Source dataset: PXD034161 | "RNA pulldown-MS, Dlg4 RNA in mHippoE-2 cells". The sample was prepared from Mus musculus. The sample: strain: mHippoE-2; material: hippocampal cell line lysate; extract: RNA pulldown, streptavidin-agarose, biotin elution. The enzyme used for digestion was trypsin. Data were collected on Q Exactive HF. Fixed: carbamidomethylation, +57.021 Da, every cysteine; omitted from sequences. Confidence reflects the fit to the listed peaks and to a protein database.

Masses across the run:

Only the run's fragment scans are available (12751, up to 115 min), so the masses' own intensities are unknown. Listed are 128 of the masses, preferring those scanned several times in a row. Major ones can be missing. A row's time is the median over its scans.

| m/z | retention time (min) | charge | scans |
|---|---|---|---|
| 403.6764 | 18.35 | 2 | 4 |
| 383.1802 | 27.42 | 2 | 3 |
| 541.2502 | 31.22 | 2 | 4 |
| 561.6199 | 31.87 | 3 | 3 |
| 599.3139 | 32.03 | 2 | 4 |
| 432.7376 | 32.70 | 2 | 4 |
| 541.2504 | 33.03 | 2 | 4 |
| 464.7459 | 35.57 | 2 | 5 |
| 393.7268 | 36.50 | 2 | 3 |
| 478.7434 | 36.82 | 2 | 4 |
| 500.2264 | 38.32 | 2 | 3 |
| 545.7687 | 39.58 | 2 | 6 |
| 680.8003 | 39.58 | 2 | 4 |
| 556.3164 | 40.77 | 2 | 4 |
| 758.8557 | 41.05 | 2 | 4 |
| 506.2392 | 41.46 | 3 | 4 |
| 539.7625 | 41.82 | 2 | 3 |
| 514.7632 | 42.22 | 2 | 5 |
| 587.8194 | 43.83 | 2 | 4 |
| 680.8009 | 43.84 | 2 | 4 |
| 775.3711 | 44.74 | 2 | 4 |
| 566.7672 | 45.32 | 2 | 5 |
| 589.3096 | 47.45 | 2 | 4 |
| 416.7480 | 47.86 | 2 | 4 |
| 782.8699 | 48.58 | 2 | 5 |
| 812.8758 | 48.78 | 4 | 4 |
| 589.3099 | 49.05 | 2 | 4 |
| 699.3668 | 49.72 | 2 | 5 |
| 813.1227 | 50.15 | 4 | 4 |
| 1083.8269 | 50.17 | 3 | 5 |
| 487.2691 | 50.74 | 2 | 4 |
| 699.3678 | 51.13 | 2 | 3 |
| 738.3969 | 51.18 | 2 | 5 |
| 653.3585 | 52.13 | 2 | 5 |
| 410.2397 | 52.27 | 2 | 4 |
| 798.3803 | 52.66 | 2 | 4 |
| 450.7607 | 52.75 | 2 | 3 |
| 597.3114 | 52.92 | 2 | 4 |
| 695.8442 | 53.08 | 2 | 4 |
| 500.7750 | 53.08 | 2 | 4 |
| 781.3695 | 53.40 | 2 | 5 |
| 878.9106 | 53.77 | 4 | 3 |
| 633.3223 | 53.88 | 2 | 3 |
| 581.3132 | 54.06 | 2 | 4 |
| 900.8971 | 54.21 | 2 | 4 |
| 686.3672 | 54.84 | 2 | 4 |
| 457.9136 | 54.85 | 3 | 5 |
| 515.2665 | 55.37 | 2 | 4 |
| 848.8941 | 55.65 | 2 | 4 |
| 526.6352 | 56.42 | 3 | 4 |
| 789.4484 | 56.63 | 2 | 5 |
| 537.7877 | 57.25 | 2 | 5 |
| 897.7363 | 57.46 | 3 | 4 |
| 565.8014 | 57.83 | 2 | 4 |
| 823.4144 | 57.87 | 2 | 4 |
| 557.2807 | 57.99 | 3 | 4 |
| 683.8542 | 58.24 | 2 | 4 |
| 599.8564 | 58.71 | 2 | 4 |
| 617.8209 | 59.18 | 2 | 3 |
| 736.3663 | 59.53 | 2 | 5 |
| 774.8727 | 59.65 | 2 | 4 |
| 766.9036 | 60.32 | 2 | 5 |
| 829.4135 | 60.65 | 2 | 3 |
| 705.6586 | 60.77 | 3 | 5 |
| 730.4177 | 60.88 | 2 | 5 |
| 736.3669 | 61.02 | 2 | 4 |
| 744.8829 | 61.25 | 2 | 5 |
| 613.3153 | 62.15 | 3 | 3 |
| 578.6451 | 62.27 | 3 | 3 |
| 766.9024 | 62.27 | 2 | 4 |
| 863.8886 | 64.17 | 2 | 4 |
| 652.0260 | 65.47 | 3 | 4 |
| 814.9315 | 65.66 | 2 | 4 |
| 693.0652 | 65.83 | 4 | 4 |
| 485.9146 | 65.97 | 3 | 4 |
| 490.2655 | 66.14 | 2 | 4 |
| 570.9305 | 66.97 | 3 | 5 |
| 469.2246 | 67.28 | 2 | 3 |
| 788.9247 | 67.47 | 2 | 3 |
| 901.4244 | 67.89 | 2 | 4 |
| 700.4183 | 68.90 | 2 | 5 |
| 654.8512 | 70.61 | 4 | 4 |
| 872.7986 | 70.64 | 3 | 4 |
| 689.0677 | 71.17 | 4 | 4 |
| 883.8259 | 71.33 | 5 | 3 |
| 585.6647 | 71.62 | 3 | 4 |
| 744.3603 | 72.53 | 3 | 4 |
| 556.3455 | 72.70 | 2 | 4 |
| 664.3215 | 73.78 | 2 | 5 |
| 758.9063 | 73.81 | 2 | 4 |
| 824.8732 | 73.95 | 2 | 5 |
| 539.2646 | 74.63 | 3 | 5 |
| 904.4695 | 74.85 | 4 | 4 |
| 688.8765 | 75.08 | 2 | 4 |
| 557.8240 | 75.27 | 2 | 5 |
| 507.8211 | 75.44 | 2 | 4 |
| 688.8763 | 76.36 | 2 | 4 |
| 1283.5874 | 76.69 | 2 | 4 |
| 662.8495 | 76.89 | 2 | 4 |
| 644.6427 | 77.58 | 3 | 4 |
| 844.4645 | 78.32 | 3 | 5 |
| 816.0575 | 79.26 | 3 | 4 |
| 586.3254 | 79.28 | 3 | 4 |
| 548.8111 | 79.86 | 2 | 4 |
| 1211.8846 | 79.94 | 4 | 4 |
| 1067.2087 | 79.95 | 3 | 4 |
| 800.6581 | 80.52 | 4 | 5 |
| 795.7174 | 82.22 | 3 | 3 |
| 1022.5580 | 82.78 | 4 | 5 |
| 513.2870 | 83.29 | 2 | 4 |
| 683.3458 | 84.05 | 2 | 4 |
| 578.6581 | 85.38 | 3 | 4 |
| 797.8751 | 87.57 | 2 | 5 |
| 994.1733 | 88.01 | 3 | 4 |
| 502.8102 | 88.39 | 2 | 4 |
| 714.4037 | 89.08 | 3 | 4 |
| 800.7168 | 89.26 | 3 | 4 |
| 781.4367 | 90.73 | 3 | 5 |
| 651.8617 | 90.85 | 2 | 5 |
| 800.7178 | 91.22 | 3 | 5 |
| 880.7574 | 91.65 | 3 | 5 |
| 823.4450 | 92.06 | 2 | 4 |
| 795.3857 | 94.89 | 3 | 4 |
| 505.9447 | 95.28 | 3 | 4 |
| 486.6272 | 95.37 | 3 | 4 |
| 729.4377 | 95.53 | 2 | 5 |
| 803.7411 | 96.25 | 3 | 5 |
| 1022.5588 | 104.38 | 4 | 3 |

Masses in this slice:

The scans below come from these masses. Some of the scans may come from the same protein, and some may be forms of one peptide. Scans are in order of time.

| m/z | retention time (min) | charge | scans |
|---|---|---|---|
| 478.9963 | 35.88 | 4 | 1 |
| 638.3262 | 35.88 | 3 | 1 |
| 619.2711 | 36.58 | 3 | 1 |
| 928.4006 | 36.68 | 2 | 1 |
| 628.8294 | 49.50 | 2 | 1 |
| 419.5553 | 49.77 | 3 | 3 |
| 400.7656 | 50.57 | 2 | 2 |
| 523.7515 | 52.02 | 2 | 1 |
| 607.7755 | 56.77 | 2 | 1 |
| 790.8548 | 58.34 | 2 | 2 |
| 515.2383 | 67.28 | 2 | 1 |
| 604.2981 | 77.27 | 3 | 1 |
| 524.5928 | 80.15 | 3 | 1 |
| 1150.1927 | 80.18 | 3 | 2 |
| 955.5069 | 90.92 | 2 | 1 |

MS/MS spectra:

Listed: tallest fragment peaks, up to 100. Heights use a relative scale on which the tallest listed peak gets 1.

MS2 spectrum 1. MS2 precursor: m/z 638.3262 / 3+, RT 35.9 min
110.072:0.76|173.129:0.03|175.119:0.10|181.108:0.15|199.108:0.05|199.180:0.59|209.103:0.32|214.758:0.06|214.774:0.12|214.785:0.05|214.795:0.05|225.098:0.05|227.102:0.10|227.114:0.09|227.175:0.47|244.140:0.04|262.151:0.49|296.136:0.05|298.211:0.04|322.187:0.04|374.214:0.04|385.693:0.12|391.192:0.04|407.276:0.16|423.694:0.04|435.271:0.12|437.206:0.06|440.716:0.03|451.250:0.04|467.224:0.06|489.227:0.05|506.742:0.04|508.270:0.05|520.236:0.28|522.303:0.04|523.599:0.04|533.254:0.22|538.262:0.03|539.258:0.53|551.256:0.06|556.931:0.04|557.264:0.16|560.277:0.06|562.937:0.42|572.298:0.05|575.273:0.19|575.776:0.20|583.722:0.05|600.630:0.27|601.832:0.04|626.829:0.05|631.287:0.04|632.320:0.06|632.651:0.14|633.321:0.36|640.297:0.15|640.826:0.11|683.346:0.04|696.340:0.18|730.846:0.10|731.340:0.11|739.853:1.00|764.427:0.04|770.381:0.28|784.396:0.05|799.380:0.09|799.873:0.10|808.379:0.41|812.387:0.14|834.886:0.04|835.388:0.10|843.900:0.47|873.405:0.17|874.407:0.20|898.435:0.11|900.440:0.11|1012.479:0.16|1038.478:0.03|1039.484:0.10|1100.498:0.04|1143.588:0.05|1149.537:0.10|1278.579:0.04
Ion assignments: {"175.119": "y1 +R", "262.151": "y2 +S", "391.192": "y3 +E", "520.236": "y4 +E", "633.321": "y5 +I", "770.381": "y6 +H", "385.693": "y6²⁺", "898.435": "y7 +Q", "1012.479": "y8 +N", "506.742": "y8²⁺", "1149.537": "y9 +H", "575.273": "y9²⁺", "1278.579": "y10 +E", "696.340": "y11²⁺ +I", "739.853": "y12²⁺ +S", "808.379": "y13²⁺ +H", "539.258": "y13³⁺", "843.900": "y14²⁺ +A", "562.937": "y14³⁺", "900.440": "y15²⁺ +L", "600.630": "y15³⁺", "227.175": "b2 +IL", "298.211": "b3 +A", "435.271": "b4 +H", "522.303": "b5 +S", "764.427": "b7 +IE", "451.250": "b8²⁺ +H", "508.270": "b9²⁺ +N", "1143.588": "b10 +Q", "572.298": "b10²⁺", "640.826": "b11²⁺ +H", "244.140": "y2-H2O", "440.716": "y7-H2O²⁺", "631.287": "y10-NH3²⁺", "730.846": "y12-H2O²⁺", "731.340": "y12-NH3²⁺", "799.380": "y13-H2O²⁺", "799.873": "y13-NH3²⁺", "834.886": "y14-H2O²⁺", "835.388": "y14-NH3²⁺", "199.180": "a2", "407.276": "a4", "632.320": "precursor-H2O³⁺", "632.651": "precursor-NH3³⁺", "181.108": "internal AH-CO", "209.103": "internal AH", "225.098": "internal HS", "296.136": "internal AHS", "322.187": "internal LAH", "467.224": "internal HSIE", "110.072": "imm H", "575.776": "y9²⁺ 13C"}
Sequence: ILAHSIEHNQHIEESR (prob. 0.99)
From: Protein Smaug homolog 1 (Samd4a, Q8CBY1)

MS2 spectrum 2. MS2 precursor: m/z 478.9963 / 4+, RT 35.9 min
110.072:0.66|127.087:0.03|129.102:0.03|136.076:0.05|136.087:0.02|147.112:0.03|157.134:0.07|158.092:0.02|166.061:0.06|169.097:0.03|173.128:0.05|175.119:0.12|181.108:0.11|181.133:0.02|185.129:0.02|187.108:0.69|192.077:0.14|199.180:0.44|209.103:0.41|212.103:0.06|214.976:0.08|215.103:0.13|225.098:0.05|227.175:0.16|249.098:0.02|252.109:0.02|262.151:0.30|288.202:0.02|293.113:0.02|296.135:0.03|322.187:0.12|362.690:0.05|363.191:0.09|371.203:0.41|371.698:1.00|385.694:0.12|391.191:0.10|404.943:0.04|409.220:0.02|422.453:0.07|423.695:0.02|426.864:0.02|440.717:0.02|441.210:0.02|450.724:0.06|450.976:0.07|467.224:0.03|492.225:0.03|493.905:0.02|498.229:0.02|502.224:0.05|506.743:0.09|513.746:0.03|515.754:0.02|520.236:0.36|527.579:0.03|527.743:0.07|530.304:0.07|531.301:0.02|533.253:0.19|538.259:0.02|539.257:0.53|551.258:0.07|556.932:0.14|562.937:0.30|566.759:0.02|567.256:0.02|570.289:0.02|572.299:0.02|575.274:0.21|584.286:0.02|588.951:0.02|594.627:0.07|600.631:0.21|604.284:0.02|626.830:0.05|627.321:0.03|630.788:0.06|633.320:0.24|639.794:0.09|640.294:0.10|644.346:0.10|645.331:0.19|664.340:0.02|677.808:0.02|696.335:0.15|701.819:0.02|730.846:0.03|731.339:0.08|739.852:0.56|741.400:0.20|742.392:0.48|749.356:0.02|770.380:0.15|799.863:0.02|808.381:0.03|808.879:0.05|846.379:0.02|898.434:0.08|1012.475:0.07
The same neutral mass as scan 1, at another charge and at about the same time. Recurring here: that scan's y8²⁺, y9²⁺, y11²⁺, y12²⁺, y13²⁺, y13³⁺, y14³⁺ and y15³⁺.
Ion assignments: {"175.119": "y1 +R", "262.151": "y2 +S", "391.191": "y3 +E", "520.236": "y4 +E", "633.320": "y5 +I", "770.380": "y6 +H", "385.694": "y6²⁺", "898.434": "y7 +Q", "1012.475": "y8 +N", "506.743": "y8²⁺", "575.274": "y9²⁺ +H", "639.794": "y10²⁺ +E", "426.864": "y10³⁺", "696.335": "y11²⁺ +I", "739.852": "y12²⁺ +S", "808.381": "y13²⁺ +H", "539.257": "y13³⁺", "562.937": "y14³⁺ +A", "422.453": "y14⁴⁺", "600.631": "y15³⁺ +L", "450.724": "y15⁴⁺", "227.175": "b2 +IL", "572.299": "b10²⁺", "158.092": "y1-NH3", "502.224": "y4-H2O", "252.109": "y4-NH3²⁺", "440.717": "y7-H2O²⁺", "441.210": "y7-NH3²⁺", "498.229": "y8-NH3²⁺", "566.759": "y9-NH3²⁺", "630.788": "y10-H2O²⁺", "730.846": "y12-H2O²⁺", "731.339": "y12-NH3²⁺", "799.863": "y13-NH3²⁺", "199.180": "a2", "157.134": "internal LA-CO", "181.108": "internal AH-CO", "185.129": "internal LA", "209.103": "internal AH", "225.098": "internal HS", "296.135": "internal AHS", "322.187": "internal LAH", "409.220": "internal LAHS", "467.224": "internal HSIE", "110.072": "imm H", "450.976": "y15⁴⁺ 13C", "567.256": "y9-NH3²⁺ 13C", "640.294": "y10²⁺ 13C"}
Sequence: ILAHSIEHNQHIEESR (prob. 0.99)
From: Protein Smaug homolog 1 (Samd4a, Q8CBY1)

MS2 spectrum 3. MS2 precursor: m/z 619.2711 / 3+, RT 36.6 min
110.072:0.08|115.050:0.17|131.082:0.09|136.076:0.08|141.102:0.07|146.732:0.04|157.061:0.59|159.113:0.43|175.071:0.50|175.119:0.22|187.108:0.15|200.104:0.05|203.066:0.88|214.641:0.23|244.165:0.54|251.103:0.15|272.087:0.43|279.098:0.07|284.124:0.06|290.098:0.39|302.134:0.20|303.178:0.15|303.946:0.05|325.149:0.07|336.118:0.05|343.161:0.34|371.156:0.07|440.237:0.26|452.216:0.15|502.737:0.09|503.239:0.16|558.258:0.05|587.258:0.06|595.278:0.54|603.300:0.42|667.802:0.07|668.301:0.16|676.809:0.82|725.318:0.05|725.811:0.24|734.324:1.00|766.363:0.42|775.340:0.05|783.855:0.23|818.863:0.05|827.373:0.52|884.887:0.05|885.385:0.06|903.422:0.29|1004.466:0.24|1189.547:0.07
Ion assignments: {"175.119": "y1 +R", "303.178": "y2 +Q", "440.237": "y3 +H", "603.300": "y4 +Y", "766.363": "y5 +Y", "903.422": "y6 +H", "452.216": "y6²⁺", "1004.466": "y7 +T", "502.737": "y7²⁺", "1189.547": "y9 +GQ", "595.278": "y9²⁺", "676.809": "y10²⁺ +Y", "734.324": "y11²⁺ +D", "783.855": "y12²⁺ +V", "827.373": "y13²⁺ +S", "884.887": "y14²⁺ +D", "203.066": "b2 +SD", "290.098": "b3 +S", "558.258": "y8-NH3²⁺", "667.802": "y10-H2O²⁺", "668.301": "y10-NH3²⁺", "725.318": "y11-H2O²⁺", "725.811": "y11-NH3²⁺", "775.340": "y12-NH3²⁺", "818.863": "y13-NH3²⁺", "272.087": "b3-H2O", "371.156": "b4-H2O", "175.071": "a2", "159.113": "internal SV-CO", "187.108": "internal SV", "251.103": "internal DY-CO", "279.098": "internal DY", "284.124": "internal DSV-H2O", "302.134": "internal DSV", "336.118": "internal DYG", "110.072": "imm H", "136.076": "imm Y", "885.385": "y14²⁺ 13C"}
Sequence: SDSVDYGQTHYYHQR (prob. 0.99)
From: Protein Smaug homolog 1 (Samd4a, Q8CBY1)

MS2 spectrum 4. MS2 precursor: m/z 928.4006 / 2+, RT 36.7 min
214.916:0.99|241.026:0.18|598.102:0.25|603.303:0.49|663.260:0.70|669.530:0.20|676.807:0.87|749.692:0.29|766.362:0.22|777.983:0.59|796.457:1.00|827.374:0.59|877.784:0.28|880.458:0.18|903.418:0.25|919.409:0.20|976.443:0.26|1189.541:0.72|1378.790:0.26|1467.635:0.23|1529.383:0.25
The same neutral mass as scan 3, at another charge and at about the same time. Recurring here: scan 3's y4, y5, y6, y9, y10²⁺ and y13²⁺.
Ion assignments: {"603.303": "y4", "766.362": "y5 +Y", "903.418": "y6 +H", "1189.541": "y9 +GQT", "676.807": "y10²⁺ +Y", "1467.635": "y11 +D", "827.374": "y13²⁺ +SV"}
Sequence: SDSVDYGQTHYYHQR (prob. 0.99)
From: Protein Smaug homolog 1 (Samd4a, Q8CBY1)

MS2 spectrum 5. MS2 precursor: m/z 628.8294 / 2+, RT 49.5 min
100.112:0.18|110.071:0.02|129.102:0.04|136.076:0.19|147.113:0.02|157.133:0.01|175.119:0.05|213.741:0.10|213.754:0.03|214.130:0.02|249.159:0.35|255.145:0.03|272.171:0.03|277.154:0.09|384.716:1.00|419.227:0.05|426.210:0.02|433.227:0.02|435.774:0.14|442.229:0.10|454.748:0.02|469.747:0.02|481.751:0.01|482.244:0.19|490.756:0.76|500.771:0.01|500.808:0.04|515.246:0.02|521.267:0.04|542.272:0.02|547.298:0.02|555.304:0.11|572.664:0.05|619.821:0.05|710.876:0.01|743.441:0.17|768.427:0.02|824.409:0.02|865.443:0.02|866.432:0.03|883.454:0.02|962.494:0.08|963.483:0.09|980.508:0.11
Ion assignments: {"175.119": "y1 +R", "272.171": "y2 +P", "555.304": "y4 +PW", "768.427": "y6 +GR", "384.716": "y6²⁺", "883.454": "y7 +N[+0.9840]", "442.229": "y7²⁺", "980.508": "y8 +P", "490.756": "y8²⁺", "547.298": "y9²⁺ +I", "277.154": "b2 +YI", "255.145": "y2-NH3", "866.432": "y7-NH3", "963.483": "y8-NH3", "482.244": "y8-NH3²⁺", "249.159": "a2", "619.821": "precursor-H2O²⁺", "214.130": "internal GR", "426.210": "internal PN[+0.9840]GR", "136.076": "imm Y"}
Sequence: YIPN[+0.9840]GRPWPR (prob. 0.99)
From: RNA-binding motif, single-stranded-interacting protein 1 (Rbms1, Q91W59)

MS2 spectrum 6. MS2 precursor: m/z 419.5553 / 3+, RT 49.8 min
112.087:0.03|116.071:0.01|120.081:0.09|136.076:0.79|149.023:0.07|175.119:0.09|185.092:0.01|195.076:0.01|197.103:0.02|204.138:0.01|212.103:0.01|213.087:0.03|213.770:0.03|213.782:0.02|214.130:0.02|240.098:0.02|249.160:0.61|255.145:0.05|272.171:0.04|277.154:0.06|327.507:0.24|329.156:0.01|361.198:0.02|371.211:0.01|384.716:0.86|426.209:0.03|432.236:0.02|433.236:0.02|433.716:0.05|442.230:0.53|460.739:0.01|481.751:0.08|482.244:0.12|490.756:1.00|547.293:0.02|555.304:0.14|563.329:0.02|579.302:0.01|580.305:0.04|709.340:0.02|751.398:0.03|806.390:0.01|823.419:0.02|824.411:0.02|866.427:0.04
The same neutral mass as scan 5, at another charge and at about the same time. Shared peaks include that scan's b2, y1, y2, y4, y6²⁺, y7²⁺, y8²⁺ and y9²⁺.
Ion assignments: {"175.119": "y1 +R", "272.171": "y2 +P", "555.304": "y4 +PW", "384.716": "y6²⁺ +GR", "442.230": "y7²⁺ +N[+0.9840]", "490.756": "y8²⁺ +P", "327.507": "y8³⁺", "547.293": "y9²⁺ +I", "277.154": "b2 +YI", "255.145": "y2-NH3", "751.398": "y6-NH3", "866.427": "y7-NH3", "433.716": "y7-NH3²⁺", "482.244": "y8-NH3²⁺", "249.160": "a2", "185.092": "internal PN[+0.9840]-CO", "213.087": "internal PN[+0.9840]", "214.130": "internal GR", "329.156": "internal N[+0.9840]GR", "426.209": "internal PN[+0.9840]GR", "709.340": "internal PN[+0.9840]GRPW", "112.087": "imm R-NH3", "136.076": "imm Y"}
Sequence: YIPN[+0.9840]GRPWPR (prob. 0.99)
From: RNA-binding motif, single-stranded-interacting protein 1 (Rbms1, Q91W59)

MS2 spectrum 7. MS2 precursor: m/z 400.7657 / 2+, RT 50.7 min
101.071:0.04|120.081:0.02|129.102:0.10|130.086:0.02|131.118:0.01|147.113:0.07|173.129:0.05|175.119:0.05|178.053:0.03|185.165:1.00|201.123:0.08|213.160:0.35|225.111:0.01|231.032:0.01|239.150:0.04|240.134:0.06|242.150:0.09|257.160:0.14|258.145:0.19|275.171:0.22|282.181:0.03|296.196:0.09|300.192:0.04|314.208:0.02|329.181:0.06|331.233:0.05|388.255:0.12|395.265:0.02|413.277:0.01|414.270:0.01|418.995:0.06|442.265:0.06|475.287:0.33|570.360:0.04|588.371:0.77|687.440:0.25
Ion assignments: {"147.113": "y1 +K", "275.171": "y2 +Q", "388.255": "y3 +I", "475.287": "y4 +S", "588.371": "y5 +I", "687.440": "y6 +V", "213.160": "b2 +IV", "413.277": "b4 +IS", "129.102": "y1-H2O", "130.086": "y1-NH3", "257.160": "y2-H2O", "258.145": "y2-NH3", "570.360": "y5-H2O", "395.265": "b4-H2O", "185.165": "a2", "173.129": "internal IS-CO", "201.123": "internal IS", "242.150": "internal IQ", "282.181": "internal VIS-H2O", "296.196": "internal ISI-H2O", "300.192": "internal VIS", "314.208": "internal ISI", "329.181": "internal SIQ", "442.265": "internal ISIQ", "101.071": "imm Q"}
Sequence: IVISIQK (prob. 0.99)
From: Protein Smaug homolog 1 (Samd4a, Q8CBY1)

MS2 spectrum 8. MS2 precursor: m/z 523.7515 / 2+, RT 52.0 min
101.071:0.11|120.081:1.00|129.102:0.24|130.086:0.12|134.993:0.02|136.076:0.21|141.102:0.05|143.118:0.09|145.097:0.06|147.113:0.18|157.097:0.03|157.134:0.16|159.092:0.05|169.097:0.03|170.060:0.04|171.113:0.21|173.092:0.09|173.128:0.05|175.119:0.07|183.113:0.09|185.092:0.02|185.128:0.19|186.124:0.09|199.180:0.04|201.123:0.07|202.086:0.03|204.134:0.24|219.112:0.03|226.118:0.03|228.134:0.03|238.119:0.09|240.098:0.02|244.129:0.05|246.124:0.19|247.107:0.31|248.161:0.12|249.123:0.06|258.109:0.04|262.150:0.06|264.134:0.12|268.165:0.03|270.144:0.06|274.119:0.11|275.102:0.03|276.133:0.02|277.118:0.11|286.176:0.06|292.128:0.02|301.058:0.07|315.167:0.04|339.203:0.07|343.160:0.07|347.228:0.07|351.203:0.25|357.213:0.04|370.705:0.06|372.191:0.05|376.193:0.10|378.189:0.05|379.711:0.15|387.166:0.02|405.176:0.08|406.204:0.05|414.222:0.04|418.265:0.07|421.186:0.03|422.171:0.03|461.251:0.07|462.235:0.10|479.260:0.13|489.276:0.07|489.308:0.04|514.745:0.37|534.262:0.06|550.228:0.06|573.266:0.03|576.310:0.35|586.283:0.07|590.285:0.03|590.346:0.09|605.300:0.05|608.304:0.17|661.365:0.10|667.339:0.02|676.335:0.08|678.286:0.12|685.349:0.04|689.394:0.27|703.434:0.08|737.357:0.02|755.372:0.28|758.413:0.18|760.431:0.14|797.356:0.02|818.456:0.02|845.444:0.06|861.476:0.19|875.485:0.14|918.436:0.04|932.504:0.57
Ion assignments: {"147.113": "y1 +K", "204.134": "y2 +G", "351.203": "y3 +F", "479.260": "y4 +Q", "608.304": "y5 +E", "755.372": "y6 +F", "378.189": "y6²⁺", "918.436": "y7 +Y", "292.128": "b2 +QY", "129.102": "y1-H2O", "130.086": "y1-NH3", "186.124": "y2-H2O", "461.251": "y4-H2O", "462.235": "y4-NH3", "737.357": "y6-H2O", "274.119": "b2-H2O", "275.102": "b2-NH3", "421.186": "b3-H2O", "422.171": "b3-NH3", "550.228": "b4-H2O", "678.286": "b5-H2O", "101.071": "a1", "264.134": "a2", "514.745": "precursor-H2O²⁺", "387.166": "internal FEQ-H2O", "405.176": "internal FEQ", "120.081": "imm F", "136.076": "imm Y"}
Sequence: QYFEQFGK (prob. 0.99)
From: RNA-binding protein Musashi homolog 2 (Msi2, Q920Q6)

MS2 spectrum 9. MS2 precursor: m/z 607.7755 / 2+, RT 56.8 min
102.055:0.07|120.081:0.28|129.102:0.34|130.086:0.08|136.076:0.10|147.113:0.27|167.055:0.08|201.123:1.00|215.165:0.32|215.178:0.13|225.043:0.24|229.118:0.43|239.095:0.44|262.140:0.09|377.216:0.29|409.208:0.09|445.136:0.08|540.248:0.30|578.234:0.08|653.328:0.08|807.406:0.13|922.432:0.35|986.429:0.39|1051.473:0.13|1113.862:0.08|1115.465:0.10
Ion assignments: {"147.113": "y1 +K", "262.140": "y2 +D", "409.208": "y3 +F", "540.248": "y4 +M", "653.328": "y5 +L", "986.429": "y8 +DAM[+15.9949]", "1115.465": "y9 +E", "229.118": "b2 +VE", "129.102": "y1-H2O", "130.086": "y1-NH3", "807.406": "y7-CH4SO", "922.432": "y8-CH4SO", "1051.473": "y9-CH4SO", "201.123": "a2", "102.055": "imm E", "120.081": "imm F"}
Sequence: VEDAM[+15.9949]LMFDK (prob. 0.99)
From: RNA-binding protein Musashi homolog 2 (Msi2, Q920Q6)

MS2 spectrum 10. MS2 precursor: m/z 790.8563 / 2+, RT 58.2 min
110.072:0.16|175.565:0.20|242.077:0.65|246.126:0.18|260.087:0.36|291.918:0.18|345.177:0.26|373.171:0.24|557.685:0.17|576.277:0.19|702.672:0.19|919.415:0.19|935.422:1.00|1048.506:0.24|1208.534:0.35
Ion assignments: {"576.277": "y4", "935.422": "y8", "1048.506": "y9 +I", "1208.534": "y10 +C", "260.087": "b3 +DSG", "373.171": "b4 +I", "242.077": "b3-H2O", "345.177": "a4"}
Sequence: DSGICISASNWQDK (prob. 0.90)
From: Protein Smaug homolog 1 (Samd4a, Q8CBY1)

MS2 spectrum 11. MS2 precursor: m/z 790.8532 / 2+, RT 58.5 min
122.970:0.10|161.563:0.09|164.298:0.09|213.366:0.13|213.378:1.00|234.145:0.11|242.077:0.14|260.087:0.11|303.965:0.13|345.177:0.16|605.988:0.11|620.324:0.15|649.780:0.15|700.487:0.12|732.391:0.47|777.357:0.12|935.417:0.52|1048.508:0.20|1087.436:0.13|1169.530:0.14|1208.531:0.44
Same precursor as scan 10 and at about the same time. Shared peaks include that scan's b3, y8, y9 and y10.
Ion assignments: {"777.357": "y6", "935.417": "y8 +SA", "1048.508": "y9 +I", "1208.531": "y10 +C", "260.087": "b3 +DSG", "242.077": "b3-H2O"}
Sequence: DSGICISASNWQDK (prob. 0.90)
From: Protein Smaug homolog 1 (Samd4a, Q8CBY1)

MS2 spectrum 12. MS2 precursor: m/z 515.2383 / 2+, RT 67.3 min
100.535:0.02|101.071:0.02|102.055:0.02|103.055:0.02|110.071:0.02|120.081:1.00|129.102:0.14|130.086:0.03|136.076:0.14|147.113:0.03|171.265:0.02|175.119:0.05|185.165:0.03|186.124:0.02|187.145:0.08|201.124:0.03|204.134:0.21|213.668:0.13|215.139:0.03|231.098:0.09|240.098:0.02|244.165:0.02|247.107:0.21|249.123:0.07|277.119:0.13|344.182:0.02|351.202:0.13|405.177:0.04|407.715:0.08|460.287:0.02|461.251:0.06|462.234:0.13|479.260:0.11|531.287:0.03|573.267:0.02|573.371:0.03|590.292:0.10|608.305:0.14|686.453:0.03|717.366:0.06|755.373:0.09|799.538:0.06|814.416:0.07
Compared with scan 8, this peptide measures about 17.03 Da lighter. Recurring here: scan 8's y1, y2, y3, y4, y5 and y6.
Ion assignments: {"147.113": "y1 +K", "204.134": "y2 +G", "351.202": "y3 +F", "479.260": "y4 +Q", "608.305": "y5 +E", "755.373": "y6 +F", "129.102": "y1-H2O", "130.086": "y1-NH3", "186.124": "y2-H2O", "461.251": "y4-H2O", "462.234": "y4-NH3", "590.292": "y5-H2O", "247.107": "a2", "249.123": "internal FE-CO", "277.119": "internal FE", "405.177": "internal FEQ", "101.071": "imm Q", "102.055": "imm E", "120.081": "imm F", "136.076": "imm Y"}
Sequence: [-17.0265]-QYFEQFGK (prob. 0.99)
From: RNA-binding protein Musashi homolog 2 (Msi2, Q920Q6)

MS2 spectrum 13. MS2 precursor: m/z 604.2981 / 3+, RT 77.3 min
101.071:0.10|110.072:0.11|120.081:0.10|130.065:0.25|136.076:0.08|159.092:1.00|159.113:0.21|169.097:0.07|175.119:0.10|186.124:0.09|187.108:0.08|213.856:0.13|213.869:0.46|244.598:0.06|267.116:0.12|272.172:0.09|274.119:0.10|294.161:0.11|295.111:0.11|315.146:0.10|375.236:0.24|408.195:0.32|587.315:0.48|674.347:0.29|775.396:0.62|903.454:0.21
Ion assignments: {"175.119": "y1 +R", "375.236": "y3 +SL", "587.315": "y5 +PD", "294.161": "y5²⁺", "674.347": "y6 +S", "775.396": "y7 +T", "903.454": "y8 +Q", "295.111": "b2 +M[+15.9949]F", "408.195": "b3 +I", "267.116": "a2", "274.119": "internal SW", "315.146": "internal WQ", "101.071": "imm Q", "120.081": "imm F", "159.092": "imm W"}
Sequence: M[+15.9949]FIGGLSWQTSPDSLR (prob. 0.99)
From: RNA-binding protein Musashi homolog 2 (Msi2, Q920Q6)

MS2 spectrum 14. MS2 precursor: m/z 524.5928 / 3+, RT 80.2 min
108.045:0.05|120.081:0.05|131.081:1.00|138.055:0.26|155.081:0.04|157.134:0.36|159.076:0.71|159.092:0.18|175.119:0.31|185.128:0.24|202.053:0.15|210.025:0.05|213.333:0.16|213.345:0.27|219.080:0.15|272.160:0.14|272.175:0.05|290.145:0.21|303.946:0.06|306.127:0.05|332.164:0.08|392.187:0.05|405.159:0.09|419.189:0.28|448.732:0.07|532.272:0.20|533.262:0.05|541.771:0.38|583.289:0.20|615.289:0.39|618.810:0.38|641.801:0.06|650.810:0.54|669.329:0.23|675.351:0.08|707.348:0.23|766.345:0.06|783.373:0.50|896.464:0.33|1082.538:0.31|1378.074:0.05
Ion assignments: {"175.119": "y1 +R", "290.145": "y2 +D", "419.189": "y3 +E", "532.272": "y4 +L", "669.329": "y5 +H", "783.373": "y6 +N", "392.187": "y6²⁺", "896.464": "y7 +L", "448.732": "y7²⁺", "1082.538": "y8 +W", "541.771": "y8²⁺", "615.289": "y9²⁺ +M[+15.9949]", "650.810": "y10²⁺ +A", "707.348": "y11²⁺ +L", "159.076": "b2 +SA", "272.160": "b3 +L", "766.345": "y6-NH3", "533.262": "y8-NH3²⁺", "583.289": "y9-CH4SO²⁺", "618.810": "y10-CH4SO²⁺", "641.801": "y10-H2O²⁺", "675.351": "y11-CH4SO²⁺", "131.081": "a2", "157.134": "internal AL-CO", "185.128": "internal AL", "219.080": "internal AM[+15.9949]", "332.164": "internal LAM[+15.9949]", "405.159": "internal AM[+15.9949]W", "159.092": "imm W"}
Sequence: SALAM[+15.9949]WLNHLEDR (prob. 0.99)
From: Protein Smaug homolog 1 (Samd4a, Q8CBY1)

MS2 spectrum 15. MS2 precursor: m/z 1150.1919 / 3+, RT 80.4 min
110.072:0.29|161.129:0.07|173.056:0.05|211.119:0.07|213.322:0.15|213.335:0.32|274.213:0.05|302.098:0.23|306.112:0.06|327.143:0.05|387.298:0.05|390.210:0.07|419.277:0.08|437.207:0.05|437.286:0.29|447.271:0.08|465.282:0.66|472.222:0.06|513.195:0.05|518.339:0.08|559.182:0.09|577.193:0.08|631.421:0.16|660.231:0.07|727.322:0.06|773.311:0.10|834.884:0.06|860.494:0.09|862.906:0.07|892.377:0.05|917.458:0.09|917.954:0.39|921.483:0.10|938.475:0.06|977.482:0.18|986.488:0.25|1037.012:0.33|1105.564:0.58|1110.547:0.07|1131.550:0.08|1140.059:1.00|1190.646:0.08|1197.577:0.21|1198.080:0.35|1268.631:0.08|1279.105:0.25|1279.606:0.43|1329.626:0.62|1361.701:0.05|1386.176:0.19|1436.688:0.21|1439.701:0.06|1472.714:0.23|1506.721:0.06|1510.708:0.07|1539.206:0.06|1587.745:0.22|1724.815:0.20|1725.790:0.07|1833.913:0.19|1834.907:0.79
Ion assignments: {"390.210": "y3 +TNR", "921.483": "y8", "1105.564": "y10 +PS", "1268.631": "y11 +Y", "1472.714": "y13 +GF", "1587.745": "y14 +N[+0.9840]", "1724.815": "y15 +H", "862.906": "y15²⁺", "1140.059": "y21²⁺", "1197.577": "y22²⁺ +D", "1279.105": "y23²⁺ +Y", "1329.626": "y24²⁺ +T", "1386.176": "y25²⁺ +L", "1436.688": "y26²⁺ +T", "173.056": "b2 +DG", "302.098": "b3 +E", "577.193": "b6 +AGM[+15.9949]", "892.377": "b9 +TLT", "1131.550": "y21-NH3²⁺", "513.195": "b6-CH4SO", "559.182": "b6-H2O", "660.231": "b7-H2O", "727.322": "b8-CH4SO", "773.311": "b8-H2O", "306.112": "internal GM[+15.9949]T", "110.072": "imm H", "1198.080": "y22²⁺ 13C", "1279.606": "y23²⁺ 13C"}
Sequence: DGEAGM[+15.9949]TLTYDPTTAALHN[+0.9840]GFYPSPYSIATNR (prob. 0.90)
From: RNA-binding motif, single-stranded-interacting protein 1 (Rbms1, Q91W59)

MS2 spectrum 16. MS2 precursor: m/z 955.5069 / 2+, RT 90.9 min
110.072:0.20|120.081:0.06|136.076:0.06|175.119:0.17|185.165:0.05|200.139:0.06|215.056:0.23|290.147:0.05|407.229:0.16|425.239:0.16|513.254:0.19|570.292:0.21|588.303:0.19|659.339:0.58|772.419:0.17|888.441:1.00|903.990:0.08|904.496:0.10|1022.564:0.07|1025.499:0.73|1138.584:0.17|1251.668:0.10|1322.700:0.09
Ion assignments: {"175.119": "y1 +R", "290.147": "y2 +D", "888.441": "y8", "1025.499": "y9 +H", "513.254": "y9²⁺", "1138.584": "y10 +I", "1251.668": "y11 +L", "1322.700": "y12 +A", "425.239": "b4", "588.303": "b5 +Y", "659.339": "b6 +A", "772.419": "b7 +L", "1022.564": "b9 +IH", "407.229": "b4-H2O", "570.292": "b5-H2O", "110.072": "imm H", "136.076": "imm Y"}
Sequence: [-17.0265]-QLLSYALIHPATSLEDR (prob. 0.99)
From: Protein Smaug homolog 1 (Samd4a, Q8CBY1)

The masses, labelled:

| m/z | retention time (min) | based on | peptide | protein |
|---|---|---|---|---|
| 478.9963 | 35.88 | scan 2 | ILAHSIEHNQHIEESR | Samd4a |
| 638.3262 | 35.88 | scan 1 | ILAHSIEHNQHIEESR | Samd4a |
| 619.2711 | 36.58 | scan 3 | SDSVDYGQTHYYHQR | Samd4a |
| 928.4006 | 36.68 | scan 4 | SDSVDYGQTHYYHQR | Samd4a |
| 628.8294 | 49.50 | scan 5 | YIPN[+0.9840]GRPWPR | Rbms1 |
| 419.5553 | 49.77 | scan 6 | YIPN[+0.9840]GRPWPR | Rbms1 |
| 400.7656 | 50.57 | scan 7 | IVISIQK | Samd4a |
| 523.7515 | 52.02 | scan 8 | QYFEQFGK | Msi2 |
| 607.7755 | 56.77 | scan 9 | VEDAM[+15.9949]LMFDK | Msi2 |
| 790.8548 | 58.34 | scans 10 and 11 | DSGICISASNWQDK | Samd4a |
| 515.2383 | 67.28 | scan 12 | [-17.0265]-QYFEQFGK | Msi2 |
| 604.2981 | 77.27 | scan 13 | M[+15.9949]FIGGLSWQTSPDSLR | Msi2 |
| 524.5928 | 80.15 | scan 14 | SALAM[+15.9949]WLNHLEDR | Samd4a |
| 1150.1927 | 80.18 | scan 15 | DGEAGM[+15.9949]TLTYDPTTAALHN[+0.9840]GFYPSPYSIATNR | Rbms1 |
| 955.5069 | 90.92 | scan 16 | [-17.0265]-QLLSYALIHPATSLEDR | Samd4a |

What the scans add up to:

- Scans 1, 2, 3, 4, 7, 10, 11, 14 and 16: 6 peptides of Protein Smaug homolog 1 (Samd4a, Q8CBY1). These scans cover residues 108-153, 166-180, 195-208 and 373-379 of its 711 residues.
- Scans 5, 6 and 15: 2 peptides of RNA-binding motif, single-stranded-interacting protein 1 (Rbms1, Q91W59). These scans cover residues 237-278 of its 403 residues.
- Scans 8, 9, 12 and 13: 3 peptides of RNA-binding protein Musashi homolog 2 (Msi2, Q920Q6). These scans cover residues 23-38 and 128-145 of its 346 residues.